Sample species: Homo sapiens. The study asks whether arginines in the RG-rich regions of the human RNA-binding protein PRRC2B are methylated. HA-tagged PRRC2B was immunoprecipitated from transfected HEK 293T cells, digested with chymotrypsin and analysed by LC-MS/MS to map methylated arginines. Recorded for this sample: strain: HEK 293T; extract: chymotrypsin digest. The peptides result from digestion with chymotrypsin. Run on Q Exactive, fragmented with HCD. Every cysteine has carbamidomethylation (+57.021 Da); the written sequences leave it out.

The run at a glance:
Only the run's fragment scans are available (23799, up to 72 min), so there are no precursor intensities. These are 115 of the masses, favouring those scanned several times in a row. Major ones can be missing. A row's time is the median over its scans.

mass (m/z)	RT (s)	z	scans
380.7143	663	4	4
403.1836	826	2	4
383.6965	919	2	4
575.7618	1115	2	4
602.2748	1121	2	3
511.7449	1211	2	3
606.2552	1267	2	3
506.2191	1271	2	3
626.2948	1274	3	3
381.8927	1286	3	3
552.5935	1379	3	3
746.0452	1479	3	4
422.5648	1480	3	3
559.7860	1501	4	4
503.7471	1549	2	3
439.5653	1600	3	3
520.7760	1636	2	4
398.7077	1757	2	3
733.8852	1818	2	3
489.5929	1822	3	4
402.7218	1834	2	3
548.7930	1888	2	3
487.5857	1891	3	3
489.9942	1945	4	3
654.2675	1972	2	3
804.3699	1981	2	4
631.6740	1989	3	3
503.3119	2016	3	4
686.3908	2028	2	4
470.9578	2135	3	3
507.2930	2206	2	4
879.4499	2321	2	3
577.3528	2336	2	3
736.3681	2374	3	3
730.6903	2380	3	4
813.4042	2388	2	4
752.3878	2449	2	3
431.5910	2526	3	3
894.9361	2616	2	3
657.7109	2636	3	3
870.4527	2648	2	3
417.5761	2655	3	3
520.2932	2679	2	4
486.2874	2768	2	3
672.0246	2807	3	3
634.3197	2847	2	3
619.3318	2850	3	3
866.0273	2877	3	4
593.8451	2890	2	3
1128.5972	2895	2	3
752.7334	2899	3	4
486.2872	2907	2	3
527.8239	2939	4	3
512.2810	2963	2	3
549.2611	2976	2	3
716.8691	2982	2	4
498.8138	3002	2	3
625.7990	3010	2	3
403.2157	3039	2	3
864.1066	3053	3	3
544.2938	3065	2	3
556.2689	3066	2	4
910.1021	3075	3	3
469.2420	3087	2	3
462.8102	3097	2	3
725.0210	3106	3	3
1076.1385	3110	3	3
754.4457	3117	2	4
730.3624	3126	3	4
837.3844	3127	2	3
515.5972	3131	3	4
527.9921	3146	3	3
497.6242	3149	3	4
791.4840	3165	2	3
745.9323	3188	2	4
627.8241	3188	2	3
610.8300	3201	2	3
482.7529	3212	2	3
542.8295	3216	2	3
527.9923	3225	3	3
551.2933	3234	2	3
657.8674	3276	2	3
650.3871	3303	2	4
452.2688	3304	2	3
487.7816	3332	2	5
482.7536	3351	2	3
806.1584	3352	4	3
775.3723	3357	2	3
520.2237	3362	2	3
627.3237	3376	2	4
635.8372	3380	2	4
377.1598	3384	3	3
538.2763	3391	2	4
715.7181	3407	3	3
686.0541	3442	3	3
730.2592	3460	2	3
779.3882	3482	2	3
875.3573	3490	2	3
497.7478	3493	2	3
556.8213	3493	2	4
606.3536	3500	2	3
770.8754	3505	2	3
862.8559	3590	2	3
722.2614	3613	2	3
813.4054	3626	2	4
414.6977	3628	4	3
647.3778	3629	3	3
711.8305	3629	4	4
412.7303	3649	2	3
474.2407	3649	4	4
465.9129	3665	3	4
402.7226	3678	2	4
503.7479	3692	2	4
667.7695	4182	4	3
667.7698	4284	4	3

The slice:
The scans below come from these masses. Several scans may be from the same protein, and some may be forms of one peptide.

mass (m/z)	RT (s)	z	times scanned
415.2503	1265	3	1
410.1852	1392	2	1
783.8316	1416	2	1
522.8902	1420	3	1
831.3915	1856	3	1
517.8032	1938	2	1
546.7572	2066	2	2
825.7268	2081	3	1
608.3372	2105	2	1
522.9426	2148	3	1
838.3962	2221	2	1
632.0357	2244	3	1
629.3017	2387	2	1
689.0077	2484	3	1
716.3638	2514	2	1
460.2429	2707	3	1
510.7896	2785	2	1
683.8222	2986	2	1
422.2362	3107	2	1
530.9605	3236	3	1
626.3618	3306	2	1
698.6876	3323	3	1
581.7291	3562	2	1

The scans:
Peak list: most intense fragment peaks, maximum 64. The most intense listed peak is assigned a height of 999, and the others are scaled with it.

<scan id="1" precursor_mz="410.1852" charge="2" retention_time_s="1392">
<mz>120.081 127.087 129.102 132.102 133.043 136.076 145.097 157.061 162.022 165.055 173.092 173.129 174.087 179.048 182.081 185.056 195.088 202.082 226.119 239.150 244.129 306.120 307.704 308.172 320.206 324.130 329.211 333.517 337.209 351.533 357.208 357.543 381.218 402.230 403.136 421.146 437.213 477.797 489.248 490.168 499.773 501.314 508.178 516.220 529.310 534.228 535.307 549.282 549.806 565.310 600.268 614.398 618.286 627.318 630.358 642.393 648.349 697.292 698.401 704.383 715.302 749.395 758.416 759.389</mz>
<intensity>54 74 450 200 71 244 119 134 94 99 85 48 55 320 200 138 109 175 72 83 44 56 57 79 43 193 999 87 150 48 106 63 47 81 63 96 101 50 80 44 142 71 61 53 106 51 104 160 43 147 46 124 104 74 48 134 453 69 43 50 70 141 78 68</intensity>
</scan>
Ion assignments: [(182.081, "y1+"), (489.248, "y4+"), (618.286, "y5+"), (202.082, "b2+"), (600.268, "y5-H2O+"), (715.302, "y6-NH3+"), (185.056, "b2-NH3+"), (508.178, "b5-NH3+"), (174.087, "a2+"), (136.076, "imm. Y")]
Sequences that fit:
#1 SNEGHIY | 55%

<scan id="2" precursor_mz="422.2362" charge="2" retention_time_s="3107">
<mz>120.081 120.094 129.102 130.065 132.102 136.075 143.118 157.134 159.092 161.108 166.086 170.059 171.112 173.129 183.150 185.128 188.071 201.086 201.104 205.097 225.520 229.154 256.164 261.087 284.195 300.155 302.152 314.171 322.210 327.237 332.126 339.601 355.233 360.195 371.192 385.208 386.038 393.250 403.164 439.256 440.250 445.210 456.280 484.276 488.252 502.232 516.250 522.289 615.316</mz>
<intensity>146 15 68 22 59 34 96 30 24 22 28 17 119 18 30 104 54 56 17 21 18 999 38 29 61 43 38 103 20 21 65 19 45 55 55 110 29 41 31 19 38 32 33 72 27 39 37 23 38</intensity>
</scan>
Ion assignments: [(132.102, "y1+"), (229.154, "y2+"), (360.195, "y3+"), (171.112, "b2+"), (284.195, "b3+"), (355.233, "b4+"), (484.276, "b5+"), (615.316, "b6+"), (143.118, "a2+"), (327.237, "a4+"), (456.280, "a5+"), (157.134, "int. AL-CO"), (185.128, "int. AL"), (201.086, "int. AE"), (256.164, "int. ALA"), (314.171, "int. LAE"), (332.126, "int. AEM"), (385.208, "int. ALAE"), (445.210, "int. LAEM")]
Sequences that fit:
#1 VALAEMPL | 99%

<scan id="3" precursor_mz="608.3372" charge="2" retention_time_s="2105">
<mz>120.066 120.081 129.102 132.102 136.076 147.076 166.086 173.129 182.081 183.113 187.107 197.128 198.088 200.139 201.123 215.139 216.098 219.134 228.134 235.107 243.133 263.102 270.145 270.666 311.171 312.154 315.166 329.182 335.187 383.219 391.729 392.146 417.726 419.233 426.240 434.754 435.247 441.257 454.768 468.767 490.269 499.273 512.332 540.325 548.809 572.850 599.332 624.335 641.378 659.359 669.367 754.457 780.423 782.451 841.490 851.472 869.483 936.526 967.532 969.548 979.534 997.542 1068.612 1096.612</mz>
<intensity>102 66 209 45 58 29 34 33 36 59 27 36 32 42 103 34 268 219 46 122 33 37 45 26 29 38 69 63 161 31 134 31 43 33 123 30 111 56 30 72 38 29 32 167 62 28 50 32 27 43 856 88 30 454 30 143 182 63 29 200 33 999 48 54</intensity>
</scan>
Ion assignments: [(120.066, "y1+"), (219.134, "y2+"), (441.257, "b4+"), (540.325, "b5+"), (270.666, "b5++"), (669.367, "b6+"), (335.187, "b6++"), (782.451, "b7+"), (391.729, "b7++"), (869.483, "b8+"), (435.247, "b8++"), (997.542, "b9+"), (499.273, "b9++"), (1096.612, "b10+"), (548.809, "b10++"), (201.123, "y2-H2O+"), (329.182, "y3-H2O+"), (383.219, "b7-NH3++"), (851.472, "b8-H2O+"), (426.240, "b8-H2O++"), (979.534, "b9-H2O+"), (490.269, "b9-H2O++"), (512.332, "a5+"), (754.457, "a7+"), (841.490, "a8+"), (969.548, "a9+"), (1068.612, "a10+"), (599.332, "parent-H2O++"), (198.088, "int. SQ-H2O"), (200.139, "int. QV-CO"), (215.139, "int. EI-CO"), (216.098, "int. SQ"), (228.134, "int. QV"), (243.133, "int. EI"), (315.166, "int. SQV")]
Sequences that fit:
#1 RIGNVEISQVT | 99%

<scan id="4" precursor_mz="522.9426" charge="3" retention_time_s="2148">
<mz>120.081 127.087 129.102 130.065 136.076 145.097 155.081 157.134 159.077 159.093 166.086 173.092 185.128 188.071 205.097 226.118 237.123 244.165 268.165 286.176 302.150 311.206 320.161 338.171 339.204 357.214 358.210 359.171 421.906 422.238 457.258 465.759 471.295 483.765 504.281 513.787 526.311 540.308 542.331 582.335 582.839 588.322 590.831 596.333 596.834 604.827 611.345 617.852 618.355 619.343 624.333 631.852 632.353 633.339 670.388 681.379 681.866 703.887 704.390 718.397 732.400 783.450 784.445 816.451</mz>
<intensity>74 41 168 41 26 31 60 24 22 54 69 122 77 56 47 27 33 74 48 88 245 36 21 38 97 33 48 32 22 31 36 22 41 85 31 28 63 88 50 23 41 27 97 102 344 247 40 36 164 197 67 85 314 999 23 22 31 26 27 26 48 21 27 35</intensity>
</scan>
Ion assignments: [(205.097, "y1+"), (302.150, "y2+"), (359.171, "y3+"), (483.765, "b10++"), (540.308, "b11++"), (604.827, "b12++"), (633.339, "b13++"), (681.866, "b14++"), (681.379, "b7-NH3+"), (624.333, "b13-H2O++"), (159.093, "imm. W")]
Sequences that fit:
#1 AAVGRRSPGNLEGPW | 90%

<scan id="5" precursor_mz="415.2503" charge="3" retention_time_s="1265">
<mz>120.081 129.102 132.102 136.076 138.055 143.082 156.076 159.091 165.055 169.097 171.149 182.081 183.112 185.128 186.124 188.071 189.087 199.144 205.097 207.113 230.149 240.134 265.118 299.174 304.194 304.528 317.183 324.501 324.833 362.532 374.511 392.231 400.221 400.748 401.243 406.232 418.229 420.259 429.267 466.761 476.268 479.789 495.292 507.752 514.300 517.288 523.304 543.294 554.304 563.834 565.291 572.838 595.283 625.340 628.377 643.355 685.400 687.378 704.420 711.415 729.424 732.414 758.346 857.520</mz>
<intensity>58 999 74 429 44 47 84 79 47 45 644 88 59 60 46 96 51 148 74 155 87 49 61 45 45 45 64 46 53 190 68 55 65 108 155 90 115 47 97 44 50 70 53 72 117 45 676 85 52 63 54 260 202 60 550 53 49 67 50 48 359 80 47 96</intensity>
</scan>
Ion assignments: [(132.102, "y1+"), (628.377, "y5+"), (729.424, "y6+"), (857.520, "y7+"), (429.267, "y7++"), (479.789, "y8++"), (523.304, "y9++"), (572.838, "y10++"), (199.144, "b2+"), (514.300, "y4-NH3+"), (711.415, "y6-H2O+"), (420.259, "y7-H2O++"), (563.834, "y10-H2O++"), (171.149, "a2+"), (189.087, "int. ST"), (230.149, "int. TK"), (299.174, "int. STK-H2O"), (317.183, "int. STK"), (418.229, "int. STKT")]
Sequences that fit:
#1 VVSTKTPDRKL | 99%

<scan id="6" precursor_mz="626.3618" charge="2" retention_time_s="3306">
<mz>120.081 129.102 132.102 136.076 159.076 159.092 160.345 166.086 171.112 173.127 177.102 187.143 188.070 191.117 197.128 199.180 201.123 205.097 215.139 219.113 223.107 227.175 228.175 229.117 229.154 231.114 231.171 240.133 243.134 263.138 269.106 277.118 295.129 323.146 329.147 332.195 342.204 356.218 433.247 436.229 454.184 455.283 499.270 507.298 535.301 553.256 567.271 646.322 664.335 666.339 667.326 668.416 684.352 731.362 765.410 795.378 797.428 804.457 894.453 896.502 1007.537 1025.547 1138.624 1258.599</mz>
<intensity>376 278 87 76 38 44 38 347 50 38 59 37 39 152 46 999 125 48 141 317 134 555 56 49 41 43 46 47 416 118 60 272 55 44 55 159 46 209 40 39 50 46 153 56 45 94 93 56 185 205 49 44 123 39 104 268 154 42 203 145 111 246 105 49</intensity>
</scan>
Ion assignments: [(132.102, "y1+"), (231.171, "y2+"), (499.270, "y4+"), (684.352, "y6+"), (797.428, "y7+"), (896.502, "y8+"), (1025.547, "y9+"), (1138.624, "y10+"), (227.175, "b2+"), (356.218, "b3+"), (455.283, "b4+"), (667.326, "y6-NH3+"), (1007.537, "y9-H2O+"), (199.180, "a2+"), (323.146, "int. NAH"), (342.204, "int. LEV"), (436.229, "int. INAH"), (454.184, "int. NAHM")]
Sequences that fit:
#1 ILEVINAHMVL | 99%

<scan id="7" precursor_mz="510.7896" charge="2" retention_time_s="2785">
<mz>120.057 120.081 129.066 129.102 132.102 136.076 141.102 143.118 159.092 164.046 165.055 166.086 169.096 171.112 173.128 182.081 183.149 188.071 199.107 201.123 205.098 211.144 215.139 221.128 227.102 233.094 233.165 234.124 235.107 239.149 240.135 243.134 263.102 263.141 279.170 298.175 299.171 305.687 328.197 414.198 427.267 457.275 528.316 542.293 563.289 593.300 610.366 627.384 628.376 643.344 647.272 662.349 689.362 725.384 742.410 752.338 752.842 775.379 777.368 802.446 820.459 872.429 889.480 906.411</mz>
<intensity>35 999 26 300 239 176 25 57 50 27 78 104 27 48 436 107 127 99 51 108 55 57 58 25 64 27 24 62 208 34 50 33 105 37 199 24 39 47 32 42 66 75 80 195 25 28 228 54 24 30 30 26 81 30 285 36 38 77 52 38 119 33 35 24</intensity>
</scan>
Ion assignments: [(132.102, "y1+"), (279.170, "y2+"), (820.459, "y7+"), (201.123, "b2+"), (457.275, "b4+"), (528.316, "b5+"), (627.384, "b6+"), (742.410, "b7+"), (889.480, "b8+"), (802.446, "y7-H2O+"), (725.384, "b7-NH3+"), (173.128, "a2+"), (143.118, "int. AV-CO"), (171.112, "int. AV"), (235.107, "int. DF-CO"), (263.102, "int. DF"), (299.171, "int. QAV"), (328.197, "int. KQA"), (414.198, "int. QAVD"), (427.267, "int. KQAV"), (120.081, "imm. F")]
Sequences that fit:
#1 SIKQAVDFL | 99%

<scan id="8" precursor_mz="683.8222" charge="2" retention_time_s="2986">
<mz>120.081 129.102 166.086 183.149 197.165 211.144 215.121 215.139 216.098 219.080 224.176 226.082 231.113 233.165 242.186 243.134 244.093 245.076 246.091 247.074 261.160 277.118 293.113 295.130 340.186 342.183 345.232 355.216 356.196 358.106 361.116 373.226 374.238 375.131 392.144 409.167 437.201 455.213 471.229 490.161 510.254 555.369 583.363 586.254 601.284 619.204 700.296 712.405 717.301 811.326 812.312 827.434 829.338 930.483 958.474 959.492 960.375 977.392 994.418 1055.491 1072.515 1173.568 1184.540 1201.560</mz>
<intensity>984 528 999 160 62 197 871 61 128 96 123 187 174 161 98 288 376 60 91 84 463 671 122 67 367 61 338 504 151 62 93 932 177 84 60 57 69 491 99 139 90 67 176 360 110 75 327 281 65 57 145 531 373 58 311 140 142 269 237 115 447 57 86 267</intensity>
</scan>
Ion assignments: [(166.086, "y1+"), (295.130, "y2+"), (409.167, "y3+"), (994.418, "y8+"), (242.186, "b2+"), (373.226, "b3+"), (583.363, "b5+"), (712.405, "b6+"), (827.434, "b7+"), (958.474, "b8+"), (1072.515, "b9+"), (1201.560, "b10+"), (601.284, "b10++"), (277.118, "y2-H2O+"), (392.144, "y3-NH3+"), (977.392, "y8-NH3+"), (224.176, "b2-H2O+"), (355.216, "b3-H2O+"), (356.196, "b3-NH3+"), (471.229, "b8-NH3++"), (1055.491, "b9-NH3+"), (1184.540, "b10-NH3+"), (345.232, "a3+"), (555.369, "a5+"), (930.483, "a8+"), (1173.568, "a10+"), (183.149, "int. PL-CO"), (211.144, "int. PL"), (215.139, "int. LE-CO"), (216.098, "int. NE-CO"), (219.080, "int. DM-CO"), (226.082, "int. NE-H2O"), (243.134, "int. LE"), (244.093, "int. NE"), (245.076, "int. ED"), (246.091, "int. MN"), (247.074, "int. DM"), (340.186, "int. PLE"), (342.183, "int. IMP"), (361.116, "int. DMN"), (375.131, "int. MNE"), (455.213, "int. PLED"), (490.161, "int. EDMN"), (586.254, "int. PLEDM"), (700.296, "int. PLEDMN"), (120.081, "imm. F")]
Sequences that fit:
#1 KIMPLEDMNEF | 99%

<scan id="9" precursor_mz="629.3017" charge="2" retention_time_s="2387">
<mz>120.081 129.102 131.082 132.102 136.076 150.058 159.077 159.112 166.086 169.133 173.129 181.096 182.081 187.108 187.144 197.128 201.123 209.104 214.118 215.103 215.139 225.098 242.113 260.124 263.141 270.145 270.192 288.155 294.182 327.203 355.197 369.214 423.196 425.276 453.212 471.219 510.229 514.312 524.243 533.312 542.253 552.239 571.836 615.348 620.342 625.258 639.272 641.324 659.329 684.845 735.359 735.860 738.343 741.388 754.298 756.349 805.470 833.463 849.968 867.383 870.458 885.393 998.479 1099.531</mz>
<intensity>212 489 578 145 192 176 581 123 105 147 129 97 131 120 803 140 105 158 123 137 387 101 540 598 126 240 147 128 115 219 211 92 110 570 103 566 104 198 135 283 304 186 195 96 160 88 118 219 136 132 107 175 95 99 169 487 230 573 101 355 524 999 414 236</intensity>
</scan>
Ion assignments: [(132.102, "y1+"), (471.219, "y4+"), (542.253, "y5+"), (641.324, "y6+"), (756.349, "y7+"), (885.393, "y8+"), (998.479, "y9+"), (1099.531, "y10+"), (159.077, "b2+"), (260.124, "b3+"), (453.212, "y4-H2O+"), (524.243, "y5-H2O+"), (738.343, "y7-H2O+"), (867.383, "y8-H2O+"), (242.113, "b3-H2O+"), (355.197, "b4-H2O+"), (131.082, "a2+"), (187.108, "int. DV-CO"), (187.144, "int. TL-CO"), (197.128, "int. TL-H2O"), (209.104, "int. AH"), (215.103, "int. DV"), (215.139, "int. TL"), (225.098, "int. HS"), (423.196, "int. DVAH")]
Sequences that fit:
#1 SATLEDVAHSDL | 99%

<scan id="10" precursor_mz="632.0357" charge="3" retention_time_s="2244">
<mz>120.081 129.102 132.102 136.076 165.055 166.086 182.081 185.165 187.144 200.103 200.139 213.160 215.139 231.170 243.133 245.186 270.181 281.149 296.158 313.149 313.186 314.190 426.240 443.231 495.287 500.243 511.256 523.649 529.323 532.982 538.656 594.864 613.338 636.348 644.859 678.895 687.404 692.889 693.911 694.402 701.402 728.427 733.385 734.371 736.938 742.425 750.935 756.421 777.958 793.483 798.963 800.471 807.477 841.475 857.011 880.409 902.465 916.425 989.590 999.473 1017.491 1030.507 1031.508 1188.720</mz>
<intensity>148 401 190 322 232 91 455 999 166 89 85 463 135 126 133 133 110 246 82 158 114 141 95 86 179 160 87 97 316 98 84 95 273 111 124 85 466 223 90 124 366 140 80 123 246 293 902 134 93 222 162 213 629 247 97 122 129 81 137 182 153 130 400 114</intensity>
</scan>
Ion assignments: [(182.081, "y1+"), (281.149, "y2+"), (756.421, "y13++"), (841.475, "y15++"), (213.160, "b2+"), (270.181, "b3+"), (989.590, "b9+"), (1188.720, "b11+"), (594.864, "b11++"), (693.911, "b13++"), (750.935, "b14++"), (807.477, "b15++"), (857.011, "b16++"), (742.425, "b14-NH3++"), (798.963, "b15-NH3++"), (185.165, "a2+"), (200.139, "int. KA"), (313.149, "int. PTN"), (136.076, "imm. Y")]
Sequences that fit:
#1 IVGIIRHAEKAPTNIVY | 99%

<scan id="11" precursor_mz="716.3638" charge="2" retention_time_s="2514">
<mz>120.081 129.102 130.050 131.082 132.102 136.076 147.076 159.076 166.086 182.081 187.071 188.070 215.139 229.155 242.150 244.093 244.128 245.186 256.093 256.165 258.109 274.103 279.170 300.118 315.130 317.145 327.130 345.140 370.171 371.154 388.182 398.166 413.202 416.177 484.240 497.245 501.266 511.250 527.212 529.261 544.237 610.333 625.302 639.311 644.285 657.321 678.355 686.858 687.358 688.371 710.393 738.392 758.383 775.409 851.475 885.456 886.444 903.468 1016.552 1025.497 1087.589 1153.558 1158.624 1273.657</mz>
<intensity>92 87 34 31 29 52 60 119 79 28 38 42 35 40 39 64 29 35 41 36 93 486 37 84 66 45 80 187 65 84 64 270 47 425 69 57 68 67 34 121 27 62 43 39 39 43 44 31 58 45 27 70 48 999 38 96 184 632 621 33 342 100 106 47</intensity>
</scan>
Ion assignments: [(166.086, "y1+"), (279.170, "y2+"), (678.355, "y5+"), (775.409, "y6+"), (903.468, "y7+"), (1016.552, "y8+"), (1087.589, "y9+"), (1158.624, "y10+"), (1273.657, "y11+"), (159.076, "b2+"), (274.103, "b3+"), (345.140, "b4+"), (416.177, "b5+"), (529.261, "b6+"), (657.321, "b7+"), (1025.497, "b10+"), (1153.558, "b11+"), (758.383, "y6-NH3+"), (885.456, "y7-H2O+"), (886.444, "y7-NH3+"), (256.093, "b3-H2O+"), (327.130, "b4-H2O+"), (398.166, "b5-H2O+"), (511.250, "b6-H2O+"), (639.311, "b7-H2O+"), (131.082, "a2+"), (317.145, "a4+"), (388.182, "a5+"), (501.266, "a6+"), (187.071, "int. DA"), (242.150, "int. IQ"), (244.093, "int. DQ"), (256.165, "int. AAI"), (258.109, "int. DAA"), (315.130, "int. GDAA"), (497.245, "int. QPRD"), (610.333, "int. PRDQL"), (120.081, "imm. F")]
Sequences that fit:
#1 TGDAAIQPRDQLF | 99%

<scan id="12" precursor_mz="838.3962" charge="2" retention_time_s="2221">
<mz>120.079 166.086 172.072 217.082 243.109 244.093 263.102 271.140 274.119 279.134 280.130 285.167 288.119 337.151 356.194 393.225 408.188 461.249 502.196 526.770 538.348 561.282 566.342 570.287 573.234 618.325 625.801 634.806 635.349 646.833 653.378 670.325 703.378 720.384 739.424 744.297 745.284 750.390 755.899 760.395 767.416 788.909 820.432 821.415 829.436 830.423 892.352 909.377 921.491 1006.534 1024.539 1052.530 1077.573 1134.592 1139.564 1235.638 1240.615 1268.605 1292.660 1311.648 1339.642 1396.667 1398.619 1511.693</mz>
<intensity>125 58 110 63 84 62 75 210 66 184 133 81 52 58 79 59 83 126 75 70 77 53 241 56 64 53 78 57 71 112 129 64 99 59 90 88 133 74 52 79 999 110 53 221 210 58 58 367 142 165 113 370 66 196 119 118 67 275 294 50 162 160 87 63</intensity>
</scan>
Ion assignments: [(166.086, "y1+"), (280.130, "y2+"), (337.151, "y3+"), (408.188, "y4+"), (909.377, "y9+"), (285.167, "b3+"), (566.342, "b6+"), (653.378, "b7+"), (767.416, "b8+"), (921.491, "b10+"), (461.249, "b10++"), (1052.530, "b11+"), (526.770, "b11++"), (1139.564, "b12+"), (570.287, "b12++"), (1268.605, "b13+"), (634.806, "b13++"), (1339.642, "b14+"), (670.325, "b14++"), (1396.667, "b15+"), (263.102, "y2-NH3+"), (892.352, "y9-NH3+"), (750.390, "b8-NH3+"), (561.282, "b12-H2O++"), (625.801, "b13-H2O++"), (538.348, "a6+"), (739.424, "a8+"), (1024.539, "a11+"), (1240.615, "a13+"), (1311.648, "a14+"), (172.072, "int. GN"), (217.082, "int. SE"), (243.109, "int. AGN"), (288.119, "int. SEA"), (502.196, "int. PGMSE"), (573.234, "int. PGMSEA"), (120.079, "imm. F")]
Sequences that fit:
#1 AGRAPISNPGMSEAGNF | 99%

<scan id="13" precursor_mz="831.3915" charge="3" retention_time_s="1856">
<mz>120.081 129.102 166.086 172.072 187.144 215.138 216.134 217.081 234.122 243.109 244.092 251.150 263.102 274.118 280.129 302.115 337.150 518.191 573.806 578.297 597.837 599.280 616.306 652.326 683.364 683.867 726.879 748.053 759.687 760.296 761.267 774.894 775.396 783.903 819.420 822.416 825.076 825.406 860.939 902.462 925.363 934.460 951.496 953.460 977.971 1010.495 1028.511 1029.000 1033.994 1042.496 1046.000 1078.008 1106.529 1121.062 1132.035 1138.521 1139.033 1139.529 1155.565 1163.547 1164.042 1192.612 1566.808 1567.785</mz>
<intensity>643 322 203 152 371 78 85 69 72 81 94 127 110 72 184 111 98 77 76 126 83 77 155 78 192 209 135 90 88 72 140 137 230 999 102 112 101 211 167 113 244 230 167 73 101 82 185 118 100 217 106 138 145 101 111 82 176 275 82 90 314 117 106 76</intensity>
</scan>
Ion assignments: [(166.086, "y1+"), (280.129, "y2+"), (337.150, "y3+"), (925.363, "y9+"), (1138.521, "y23++"), (216.134, "b2+"), (616.306, "b6+"), (578.297, "b12++"), (683.364, "b14++"), (726.879, "b15++"), (1566.808, "b16+"), (783.903, "b16++"), (860.939, "b18++"), (934.460, "b19++"), (977.971, "b20++"), (1042.496, "b21++"), (1078.008, "b22++"), (1106.529, "b23++"), (1163.547, "b24++"), (263.102, "y2-NH3+"), (599.280, "b6-NH3+"), (774.894, "b16-H2O++"), (775.396, "b16-NH3++"), (172.072, "int. GN"), (217.081, "int. SE"), (243.109, "int. AGN"), (302.115, "int. PGM(+15.99)"), (518.191, "int. PGM(+15.99)SE"), (120.081, "imm. F"), (683.867, "b14++ M+1"), (1164.042, "b24++ M+1")]
Sequences that fit:
#1 SKANSQPSAGRAPISNPGM(+15.99)SEAGNF picked at isotope +1 | 98%

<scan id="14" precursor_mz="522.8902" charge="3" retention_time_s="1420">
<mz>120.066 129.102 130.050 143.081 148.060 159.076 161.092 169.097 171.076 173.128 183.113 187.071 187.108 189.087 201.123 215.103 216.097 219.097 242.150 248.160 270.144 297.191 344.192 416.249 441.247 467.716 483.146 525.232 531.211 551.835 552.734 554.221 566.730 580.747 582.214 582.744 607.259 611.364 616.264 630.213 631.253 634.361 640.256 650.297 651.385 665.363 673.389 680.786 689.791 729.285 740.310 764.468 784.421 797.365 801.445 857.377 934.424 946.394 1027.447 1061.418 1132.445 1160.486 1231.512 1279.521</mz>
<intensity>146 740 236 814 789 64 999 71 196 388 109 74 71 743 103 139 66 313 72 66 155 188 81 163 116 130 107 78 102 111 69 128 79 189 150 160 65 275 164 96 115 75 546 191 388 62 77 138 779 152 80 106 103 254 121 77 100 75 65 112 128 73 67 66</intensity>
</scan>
Ion assignments: [(148.060, "y1+"), (219.097, "y2+"), (650.297, "y6+"), (797.365, "y7+"), (934.424, "y8+"), (467.716, "y8++"), (525.232, "y9++"), (582.744, "y10++"), (640.256, "y11++"), (689.791, "y12++"), (740.310, "y13++"), (189.087, "b2+"), (130.050, "y1-H2O+"), (631.253, "y11-H2O++"), (680.786, "y12-H2O++"), (171.076, "b2-H2O+"), (270.144, "b3-H2O+"), (1027.447, "b9-H2O+"), (161.092, "a2+"), (159.076, "int. DA-CO"), (173.128, "int. TV-CO"), (183.113, "int. TV-H2O"), (187.071, "int. DA"), (187.108, "int. VD-CO"), (201.123, "int. TV"), (215.103, "int. VD"), (483.146, "int. DDDH")]
Sequences that fit:
#1 STVDDDHFKSTDAE | 99%

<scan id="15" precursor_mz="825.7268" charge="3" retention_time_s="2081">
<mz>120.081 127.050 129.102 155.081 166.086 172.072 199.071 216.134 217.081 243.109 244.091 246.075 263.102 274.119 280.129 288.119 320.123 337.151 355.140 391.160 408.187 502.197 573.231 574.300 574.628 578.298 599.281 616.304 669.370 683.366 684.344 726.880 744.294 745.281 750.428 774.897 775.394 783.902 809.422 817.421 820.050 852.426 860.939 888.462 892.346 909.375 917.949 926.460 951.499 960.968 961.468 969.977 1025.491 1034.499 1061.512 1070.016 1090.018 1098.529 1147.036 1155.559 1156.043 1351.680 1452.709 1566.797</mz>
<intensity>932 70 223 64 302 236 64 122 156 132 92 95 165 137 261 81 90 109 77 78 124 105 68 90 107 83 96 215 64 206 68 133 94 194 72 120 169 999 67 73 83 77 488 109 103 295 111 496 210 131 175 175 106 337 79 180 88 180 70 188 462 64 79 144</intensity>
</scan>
Compared with scan 12, this peptide measures about 799.38 Da heavier. Recurring here: scan 12's y1+, y2+, y3+, y4+ and y9+. Shifted by that mass, divided by the ion's charge: scan 12's b8+ to 1566.797 (b16+ here), b10++ to 860.939 (b18++ here), b11++ to 926.460 (b19++ here), b12++ to 969.977 (b20++ here), b13++ to 1034.499 (b21++ here).
Ion assignments: [(166.086, "y1+"), (280.129, "y2+"), (337.151, "y3+"), (408.187, "y4+"), (909.375, "y9+"), (216.134, "b2+"), (616.304, "b6+"), (578.298, "b12++"), (683.366, "b14++"), (726.880, "b15++"), (1566.797, "b16+"), (783.902, "b16++"), (860.939, "b18++"), (926.460, "b19++"), (969.977, "b20++"), (1034.499, "b21++"), (1070.016, "b22++"), (1098.529, "b23++"), (1155.559, "b24++"), (263.102, "y2-NH3+"), (320.123, "y3-NH3+"), (391.160, "y4-NH3+"), (892.346, "y9-NH3+"), (599.281, "b6-NH3+"), (774.897, "b16-H2O++"), (775.394, "b16-NH3++"), (852.426, "b18-NH3++"), (917.949, "b19-NH3++"), (960.968, "b20-H2O++"), (961.468, "b20-NH3++"), (1025.491, "b21-H2O++"), (1061.512, "b22-NH3++"), (1090.018, "b23-NH3++"), (1147.036, "b24-NH3++"), (820.050, "parent-NH3+++"), (155.081, "int. PG"), (172.072, "int. GN"), (199.071, "int. SE-H2O"), (217.081, "int. SE"), (243.109, "int. AGN"), (288.119, "int. SEA"), (502.197, "int. PGMSE"), (573.231, "int. PGMSEA"), (120.081, "imm. F")]
Sequences that fit:
#1 SKANSQPSAGRAPISNPGMSEAGNF | 99%

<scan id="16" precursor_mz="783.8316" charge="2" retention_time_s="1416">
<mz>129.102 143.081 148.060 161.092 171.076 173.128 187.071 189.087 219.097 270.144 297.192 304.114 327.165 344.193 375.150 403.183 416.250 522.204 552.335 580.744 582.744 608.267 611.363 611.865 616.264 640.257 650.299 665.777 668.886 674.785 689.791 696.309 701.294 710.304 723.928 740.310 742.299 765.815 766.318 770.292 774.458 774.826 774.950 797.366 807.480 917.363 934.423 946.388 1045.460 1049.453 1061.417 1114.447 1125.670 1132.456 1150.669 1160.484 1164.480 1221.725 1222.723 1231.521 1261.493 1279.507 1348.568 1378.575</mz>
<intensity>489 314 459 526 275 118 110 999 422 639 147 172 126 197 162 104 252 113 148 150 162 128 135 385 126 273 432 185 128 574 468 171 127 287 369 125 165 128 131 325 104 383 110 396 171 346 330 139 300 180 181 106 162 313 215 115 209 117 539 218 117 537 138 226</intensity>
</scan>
Same neutral mass as scan 14, at another charge and at about the same time. The peaks in common include that scan's y2+, y6+, y7+, y8+, y10++, y11++, y12++ and y13++.
Ion assignments: [(148.060, "y1+"), (219.097, "y2+"), (522.204, "y5+"), (650.299, "y6+"), (797.366, "y7+"), (934.423, "y8+"), (1049.453, "y9+"), (1164.480, "y10+"), (582.744, "y10++"), (1279.507, "y11+"), (640.257, "y11++"), (1378.575, "y12+"), (689.791, "y12++"), (740.310, "y13++"), (189.087, "b2+"), (403.183, "b4+"), (770.292, "b7+"), (917.363, "b8+"), (1045.460, "b9+"), (1348.568, "b12+"), (674.785, "b12++"), (710.304, "b13++"), (1261.493, "y11-H2O+"), (171.076, "b2-H2O+"), (270.144, "b3-H2O+"), (608.267, "b11-H2O++"), (665.777, "b12-H2O++"), (701.294, "b13-H2O++"), (161.092, "a2+"), (742.299, "a7+"), (774.826, "parent-H2O++"), (187.071, "int. DA"), (304.114, "int. STD"), (375.150, "int. STDA")]
Sequences that fit:
#1 STVDDDHFKSTDAE | 99%

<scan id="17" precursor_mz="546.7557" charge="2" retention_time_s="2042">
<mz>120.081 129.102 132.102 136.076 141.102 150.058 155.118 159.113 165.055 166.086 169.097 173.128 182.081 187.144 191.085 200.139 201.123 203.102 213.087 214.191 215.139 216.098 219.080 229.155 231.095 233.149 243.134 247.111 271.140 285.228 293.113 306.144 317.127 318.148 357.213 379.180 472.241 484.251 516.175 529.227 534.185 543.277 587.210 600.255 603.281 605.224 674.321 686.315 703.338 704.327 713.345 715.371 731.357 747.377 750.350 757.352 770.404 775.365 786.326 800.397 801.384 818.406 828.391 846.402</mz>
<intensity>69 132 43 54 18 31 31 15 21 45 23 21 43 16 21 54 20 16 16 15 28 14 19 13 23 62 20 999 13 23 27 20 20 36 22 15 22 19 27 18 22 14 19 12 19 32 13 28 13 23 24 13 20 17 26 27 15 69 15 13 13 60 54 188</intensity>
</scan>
Ion assignments: [(150.058, "y1+"), (247.111, "y2+"), (318.148, "y3+"), (357.213, "b3+"), (472.241, "b4+"), (603.281, "b5+"), (704.327, "b6+"), (775.365, "b7+"), (846.402, "b8+"), (686.315, "b6-H2O+"), (757.352, "b7-H2O+"), (379.180, "b7-H2O++"), (828.391, "b8-H2O+"), (214.191, "a2+"), (818.406, "a8+"), (141.102, "int. AP-CO"), (169.097, "int. AP")]
Sequences that fit:
#1 KIDDMTAAPM | 99%

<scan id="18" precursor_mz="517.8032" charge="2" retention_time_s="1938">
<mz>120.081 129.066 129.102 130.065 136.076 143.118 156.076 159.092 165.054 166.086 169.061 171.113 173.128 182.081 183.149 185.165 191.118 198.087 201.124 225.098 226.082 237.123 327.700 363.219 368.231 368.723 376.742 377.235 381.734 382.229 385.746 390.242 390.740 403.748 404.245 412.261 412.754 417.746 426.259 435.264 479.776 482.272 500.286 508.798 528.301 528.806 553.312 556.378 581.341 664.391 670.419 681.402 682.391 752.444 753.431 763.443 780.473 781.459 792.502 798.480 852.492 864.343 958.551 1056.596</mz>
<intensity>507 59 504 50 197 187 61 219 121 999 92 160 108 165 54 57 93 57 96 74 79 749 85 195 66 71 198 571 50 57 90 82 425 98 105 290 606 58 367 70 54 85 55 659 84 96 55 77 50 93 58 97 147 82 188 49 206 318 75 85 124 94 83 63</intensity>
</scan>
Ion assignments: [(166.086, "y1+"), (237.123, "y2+"), (664.391, "y6+"), (792.502, "y7+"), (798.480, "b7+"), (435.264, "b8++"), (225.098, "b2-H2O+"), (226.082, "b2-NH3+"), (482.272, "b4-NH3+"), (681.402, "b6-H2O+"), (682.391, "b6-NH3+"), (780.473, "b7-H2O+"), (781.459, "b7-NH3+"), (390.740, "b7-H2O++"), (852.492, "b8-NH3+"), (426.259, "b8-H2O++"), (508.798, "parent-H2O++"), (143.118, "int. VA-CO"), (171.113, "int. VA"), (173.128, "int. SL-CO"), (201.124, "int. SL"), (120.081, "imm. F")]
Sequences that fit:
#1 QNKKSLVAF | 99%

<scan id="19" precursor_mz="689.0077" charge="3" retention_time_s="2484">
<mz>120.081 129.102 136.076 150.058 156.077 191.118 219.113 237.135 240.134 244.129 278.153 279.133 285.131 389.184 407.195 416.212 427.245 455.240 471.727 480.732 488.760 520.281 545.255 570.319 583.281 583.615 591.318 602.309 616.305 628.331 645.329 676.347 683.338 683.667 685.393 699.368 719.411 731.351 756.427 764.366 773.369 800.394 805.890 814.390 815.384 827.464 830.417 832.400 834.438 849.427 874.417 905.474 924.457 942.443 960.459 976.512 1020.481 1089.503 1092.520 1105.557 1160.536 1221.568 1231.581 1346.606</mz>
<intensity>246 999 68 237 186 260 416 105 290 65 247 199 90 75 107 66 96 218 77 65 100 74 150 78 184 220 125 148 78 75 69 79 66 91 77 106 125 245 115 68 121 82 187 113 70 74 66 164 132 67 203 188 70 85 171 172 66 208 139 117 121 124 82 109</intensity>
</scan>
Ion assignments: none
Sequences that fit: unassigned

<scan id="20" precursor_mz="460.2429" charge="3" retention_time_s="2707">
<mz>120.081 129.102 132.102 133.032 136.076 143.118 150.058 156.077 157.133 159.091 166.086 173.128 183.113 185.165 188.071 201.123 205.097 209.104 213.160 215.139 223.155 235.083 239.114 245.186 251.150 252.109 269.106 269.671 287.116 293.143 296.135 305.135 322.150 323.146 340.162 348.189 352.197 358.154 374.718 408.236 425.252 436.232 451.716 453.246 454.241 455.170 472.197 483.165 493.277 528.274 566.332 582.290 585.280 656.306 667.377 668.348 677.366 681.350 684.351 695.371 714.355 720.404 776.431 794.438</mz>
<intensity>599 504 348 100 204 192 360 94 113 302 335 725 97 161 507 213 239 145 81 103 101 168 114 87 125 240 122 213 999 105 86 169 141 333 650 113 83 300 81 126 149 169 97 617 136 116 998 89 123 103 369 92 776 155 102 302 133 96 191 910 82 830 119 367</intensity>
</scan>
Ion assignments: [(150.058, "y1+"), (287.116, "y2+"), (358.154, "y3+"), (472.197, "y4+"), (585.280, "y5+"), (293.143, "y5++"), (684.351, "y6+"), (340.162, "b3+"), (453.246, "b4+"), (566.332, "b5+"), (695.371, "b6+"), (348.189, "b6++"), (794.438, "b7+"), (269.106, "y2-H2O+"), (455.170, "y4-NH3+"), (322.150, "b3-H2O+"), (677.366, "b6-H2O+"), (776.431, "b7-H2O+"), (425.252, "a4+"), (667.377, "a6+"), (454.241, "parent-H2O+++"), (185.165, "int. VI-CO"), (209.104, "int. AH"), (213.160, "int. VI"), (223.155, "int. HI-CO"), (239.114, "int. TH"), (251.150, "int. HI"), (323.146, "int. NAH"), (352.197, "int. THI"), (436.232, "int. INAH"), (493.277, "int. HILE")]
Sequences that fit:
#1 TTHILEVINAHM | 99%

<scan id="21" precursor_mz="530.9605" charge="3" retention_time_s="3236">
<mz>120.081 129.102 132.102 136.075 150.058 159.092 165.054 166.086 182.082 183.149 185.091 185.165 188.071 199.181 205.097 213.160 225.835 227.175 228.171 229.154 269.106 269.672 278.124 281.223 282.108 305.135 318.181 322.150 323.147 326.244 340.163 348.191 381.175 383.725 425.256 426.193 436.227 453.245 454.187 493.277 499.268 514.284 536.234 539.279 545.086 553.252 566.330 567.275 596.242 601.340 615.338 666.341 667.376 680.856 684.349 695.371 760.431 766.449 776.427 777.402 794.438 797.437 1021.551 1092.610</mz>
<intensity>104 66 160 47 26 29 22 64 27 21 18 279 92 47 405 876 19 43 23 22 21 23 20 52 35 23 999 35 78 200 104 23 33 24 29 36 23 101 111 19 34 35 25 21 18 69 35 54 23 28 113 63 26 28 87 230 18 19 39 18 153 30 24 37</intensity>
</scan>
Relative to scan 20, this peptide measures about 212.15 Da heavier. Shared peaks include scan 20's b3+, b4+, b5+, b6+, b6++ and b7+. Moved by the same mass: scan 20's y2+ to 499.268 (y4+ here), y4+ to 684.349 (y6+ here), y5+ to 797.437 (y7+ here).
Ion assignments: [(132.102, "y1+"), (499.268, "y4+"), (684.349, "y6+"), (797.437, "y7+"), (340.163, "b3+"), (453.245, "b4+"), (566.330, "b5+"), (695.371, "b6+"), (348.191, "b6++"), (794.438, "b7+"), (1021.551, "b9+"), (1092.610, "b10+"), (615.338, "b11++"), (680.856, "b12++"), (213.160, "y2-H2O+"), (185.091, "b2-H2O+"), (322.150, "b3-H2O+"), (776.427, "b7-H2O+"), (667.376, "a6+"), (766.449, "a7+"), (323.147, "int. NAH"), (436.227, "int. INAH"), (454.187, "int. NAHM"), (493.277, "int. HILE")]
Sequences that fit:
#1 TTHILEVINAHMVL | 99%

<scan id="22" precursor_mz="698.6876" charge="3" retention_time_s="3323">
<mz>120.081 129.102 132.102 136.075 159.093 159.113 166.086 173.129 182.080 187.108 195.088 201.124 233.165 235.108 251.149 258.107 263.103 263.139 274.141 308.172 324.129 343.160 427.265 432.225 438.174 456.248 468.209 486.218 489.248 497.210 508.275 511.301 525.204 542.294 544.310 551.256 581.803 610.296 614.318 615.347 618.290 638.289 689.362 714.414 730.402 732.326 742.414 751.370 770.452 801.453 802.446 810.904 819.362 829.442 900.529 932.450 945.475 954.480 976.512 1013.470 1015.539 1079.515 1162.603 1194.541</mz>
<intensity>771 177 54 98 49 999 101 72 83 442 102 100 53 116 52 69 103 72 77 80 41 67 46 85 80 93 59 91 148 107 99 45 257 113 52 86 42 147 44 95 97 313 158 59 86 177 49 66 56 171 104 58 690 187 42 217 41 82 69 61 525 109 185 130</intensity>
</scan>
Ion assignments: [(182.080, "y1+"), (432.225, "y3+"), (489.248, "y4+"), (618.290, "y5+"), (732.326, "y6+"), (819.362, "y7+"), (932.450, "y8+"), (1079.515, "y9+"), (1194.541, "y10+"), (810.904, "y14++"), (954.480, "y17++"), (187.108, "b2+"), (274.141, "b3+"), (730.402, "b7+"), (801.453, "b8+"), (900.529, "b9+"), (1015.539, "b10+"), (508.275, "b10++"), (1162.603, "b11+"), (581.803, "b11++"), (945.475, "y17-H2O++"), (343.160, "b4-H2O+"), (456.248, "b5-H2O+"), (159.113, "a2+"), (173.129, "int. SI-CO"), (195.088, "int. GH"), (201.124, "int. SI"), (235.108, "int. DF-CO"), (251.149, "int. HI"), (263.103, "int. DF"), (308.172, "int. GHI"), (324.129, "int. EGH"), (427.265, "int. KQAV"), (438.174, "int. NEGH"), (120.081, "imm. F"), (136.075, "imm. Y")]
Sequences that fit:
#1 SVSSIKQAVDFLSNEGHIY | 99%

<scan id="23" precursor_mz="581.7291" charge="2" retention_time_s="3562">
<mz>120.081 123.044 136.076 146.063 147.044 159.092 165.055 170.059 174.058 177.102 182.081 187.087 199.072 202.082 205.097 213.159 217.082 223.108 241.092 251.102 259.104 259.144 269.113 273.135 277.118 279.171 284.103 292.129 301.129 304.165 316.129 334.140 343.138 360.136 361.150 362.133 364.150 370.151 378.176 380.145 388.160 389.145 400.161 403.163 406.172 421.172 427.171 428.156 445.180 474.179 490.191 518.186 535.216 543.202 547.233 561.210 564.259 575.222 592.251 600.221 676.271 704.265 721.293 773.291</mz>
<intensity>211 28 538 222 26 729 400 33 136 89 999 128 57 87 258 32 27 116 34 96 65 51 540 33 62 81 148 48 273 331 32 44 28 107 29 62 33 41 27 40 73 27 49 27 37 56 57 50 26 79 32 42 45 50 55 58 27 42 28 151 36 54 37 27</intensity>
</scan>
Ion assignments: [(182.081, "y1+"), (269.113, "y2+"), (174.058, "b1+"), (360.136, "b2+"), (474.179, "b3+"), (561.210, "b4+"), (251.102, "y2-H2O+"), (380.145, "y3-H2O+"), (543.202, "b4-H2O+"), (600.221, "b5-H2O+"), (146.063, "a1+"), (177.102, "int. GF-CO"), (199.072, "int. ES-H2O"), (202.082, "int. NS"), (205.097, "int. GF"), (217.082, "int. ES"), (241.092, "int. NSG-H2O"), (259.104, "int. NSG"), (273.135, "int. WN-CO"), (277.118, "int. FE"), (292.129, "int. SGF"), (301.129, "int. WN"), (316.129, "int. GFE-H2O"), (334.140, "int. GFE"), (364.150, "int. FES"), (370.151, "int. WNS-H2O"), (388.160, "int. WNS"), (406.172, "int. NSGF"), (421.172, "int. SGFE"), (445.180, "int. WNSG"), (120.081, "imm. F"), (136.076, "imm. Y"), (159.092, "imm. W")]
Sequences that fit:
#1 (+42.01)-MWNSGFESY | 99%

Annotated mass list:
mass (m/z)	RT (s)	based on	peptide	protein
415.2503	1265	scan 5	VVSTKTPDRKL	GTPBP6
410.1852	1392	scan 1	SNEGHIY (uncertain)	RPA2, if the peptide is right
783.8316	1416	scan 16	STVDDDHFKSTDAE	RPA2
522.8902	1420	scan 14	STVDDDHFKSTDAE	RPA2
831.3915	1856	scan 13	SKANSQPSAGRAPISNPGM(+15.99)SEAGNF picked at isotope +1	RPA2
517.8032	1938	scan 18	QNKKSLVAF	RPA2
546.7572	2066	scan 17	KIDDMTAAPM	RPA2
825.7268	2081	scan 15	SKANSQPSAGRAPISNPGMSEAGNF	RPA2
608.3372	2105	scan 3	RIGNVEISQVT	RPA2
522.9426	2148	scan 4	AAVGRRSPGNLEGPW	GTPBP6
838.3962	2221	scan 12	AGRAPISNPGMSEAGNF	RPA2
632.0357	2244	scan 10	IVGIIRHAEKAPTNIVY	RPA2
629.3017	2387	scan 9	SATLEDVAHSDL	GTPBP6
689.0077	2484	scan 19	not assigned	-
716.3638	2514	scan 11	TGDAAIQPRDQLF	GTPBP6
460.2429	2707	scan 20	TTHILEVINAHM	RPA2
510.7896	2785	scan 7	SIKQAVDFL	RPA2
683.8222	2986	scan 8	KIMPLEDMNEF	RPA2
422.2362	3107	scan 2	VALAEMPL	GTPBP6
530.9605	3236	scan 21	TTHILEVINAHMVL	RPA2
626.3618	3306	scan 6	ILEVINAHMVL	RPA2
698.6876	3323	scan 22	SVSSIKQAVDFLSNEGHIY	RPA2
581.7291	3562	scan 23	(+42.01)-MWNSGFESY	RPA2

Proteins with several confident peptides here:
- Scans 2, 4, 5, 9 and 11: 5 peptides of Putative GTP-binding protein 6 (GTPBP6, O43824). These scans cover residues 37-51, 141-151, 221-228, 315-327 and 366-377 of its 516 residues.
- Scans 3, 6, 7, 8, 10, 12, 13, 14, 15, 16, 17, 18, 20, 21, 22 and 23: 14 peptides of Replication protein A 32 kDa subunit (RPA2, P15927). These scans cover residues 1-9, 65-102, 136-194 and 238-270 of its 270 residues. Scan 1 may belong here too.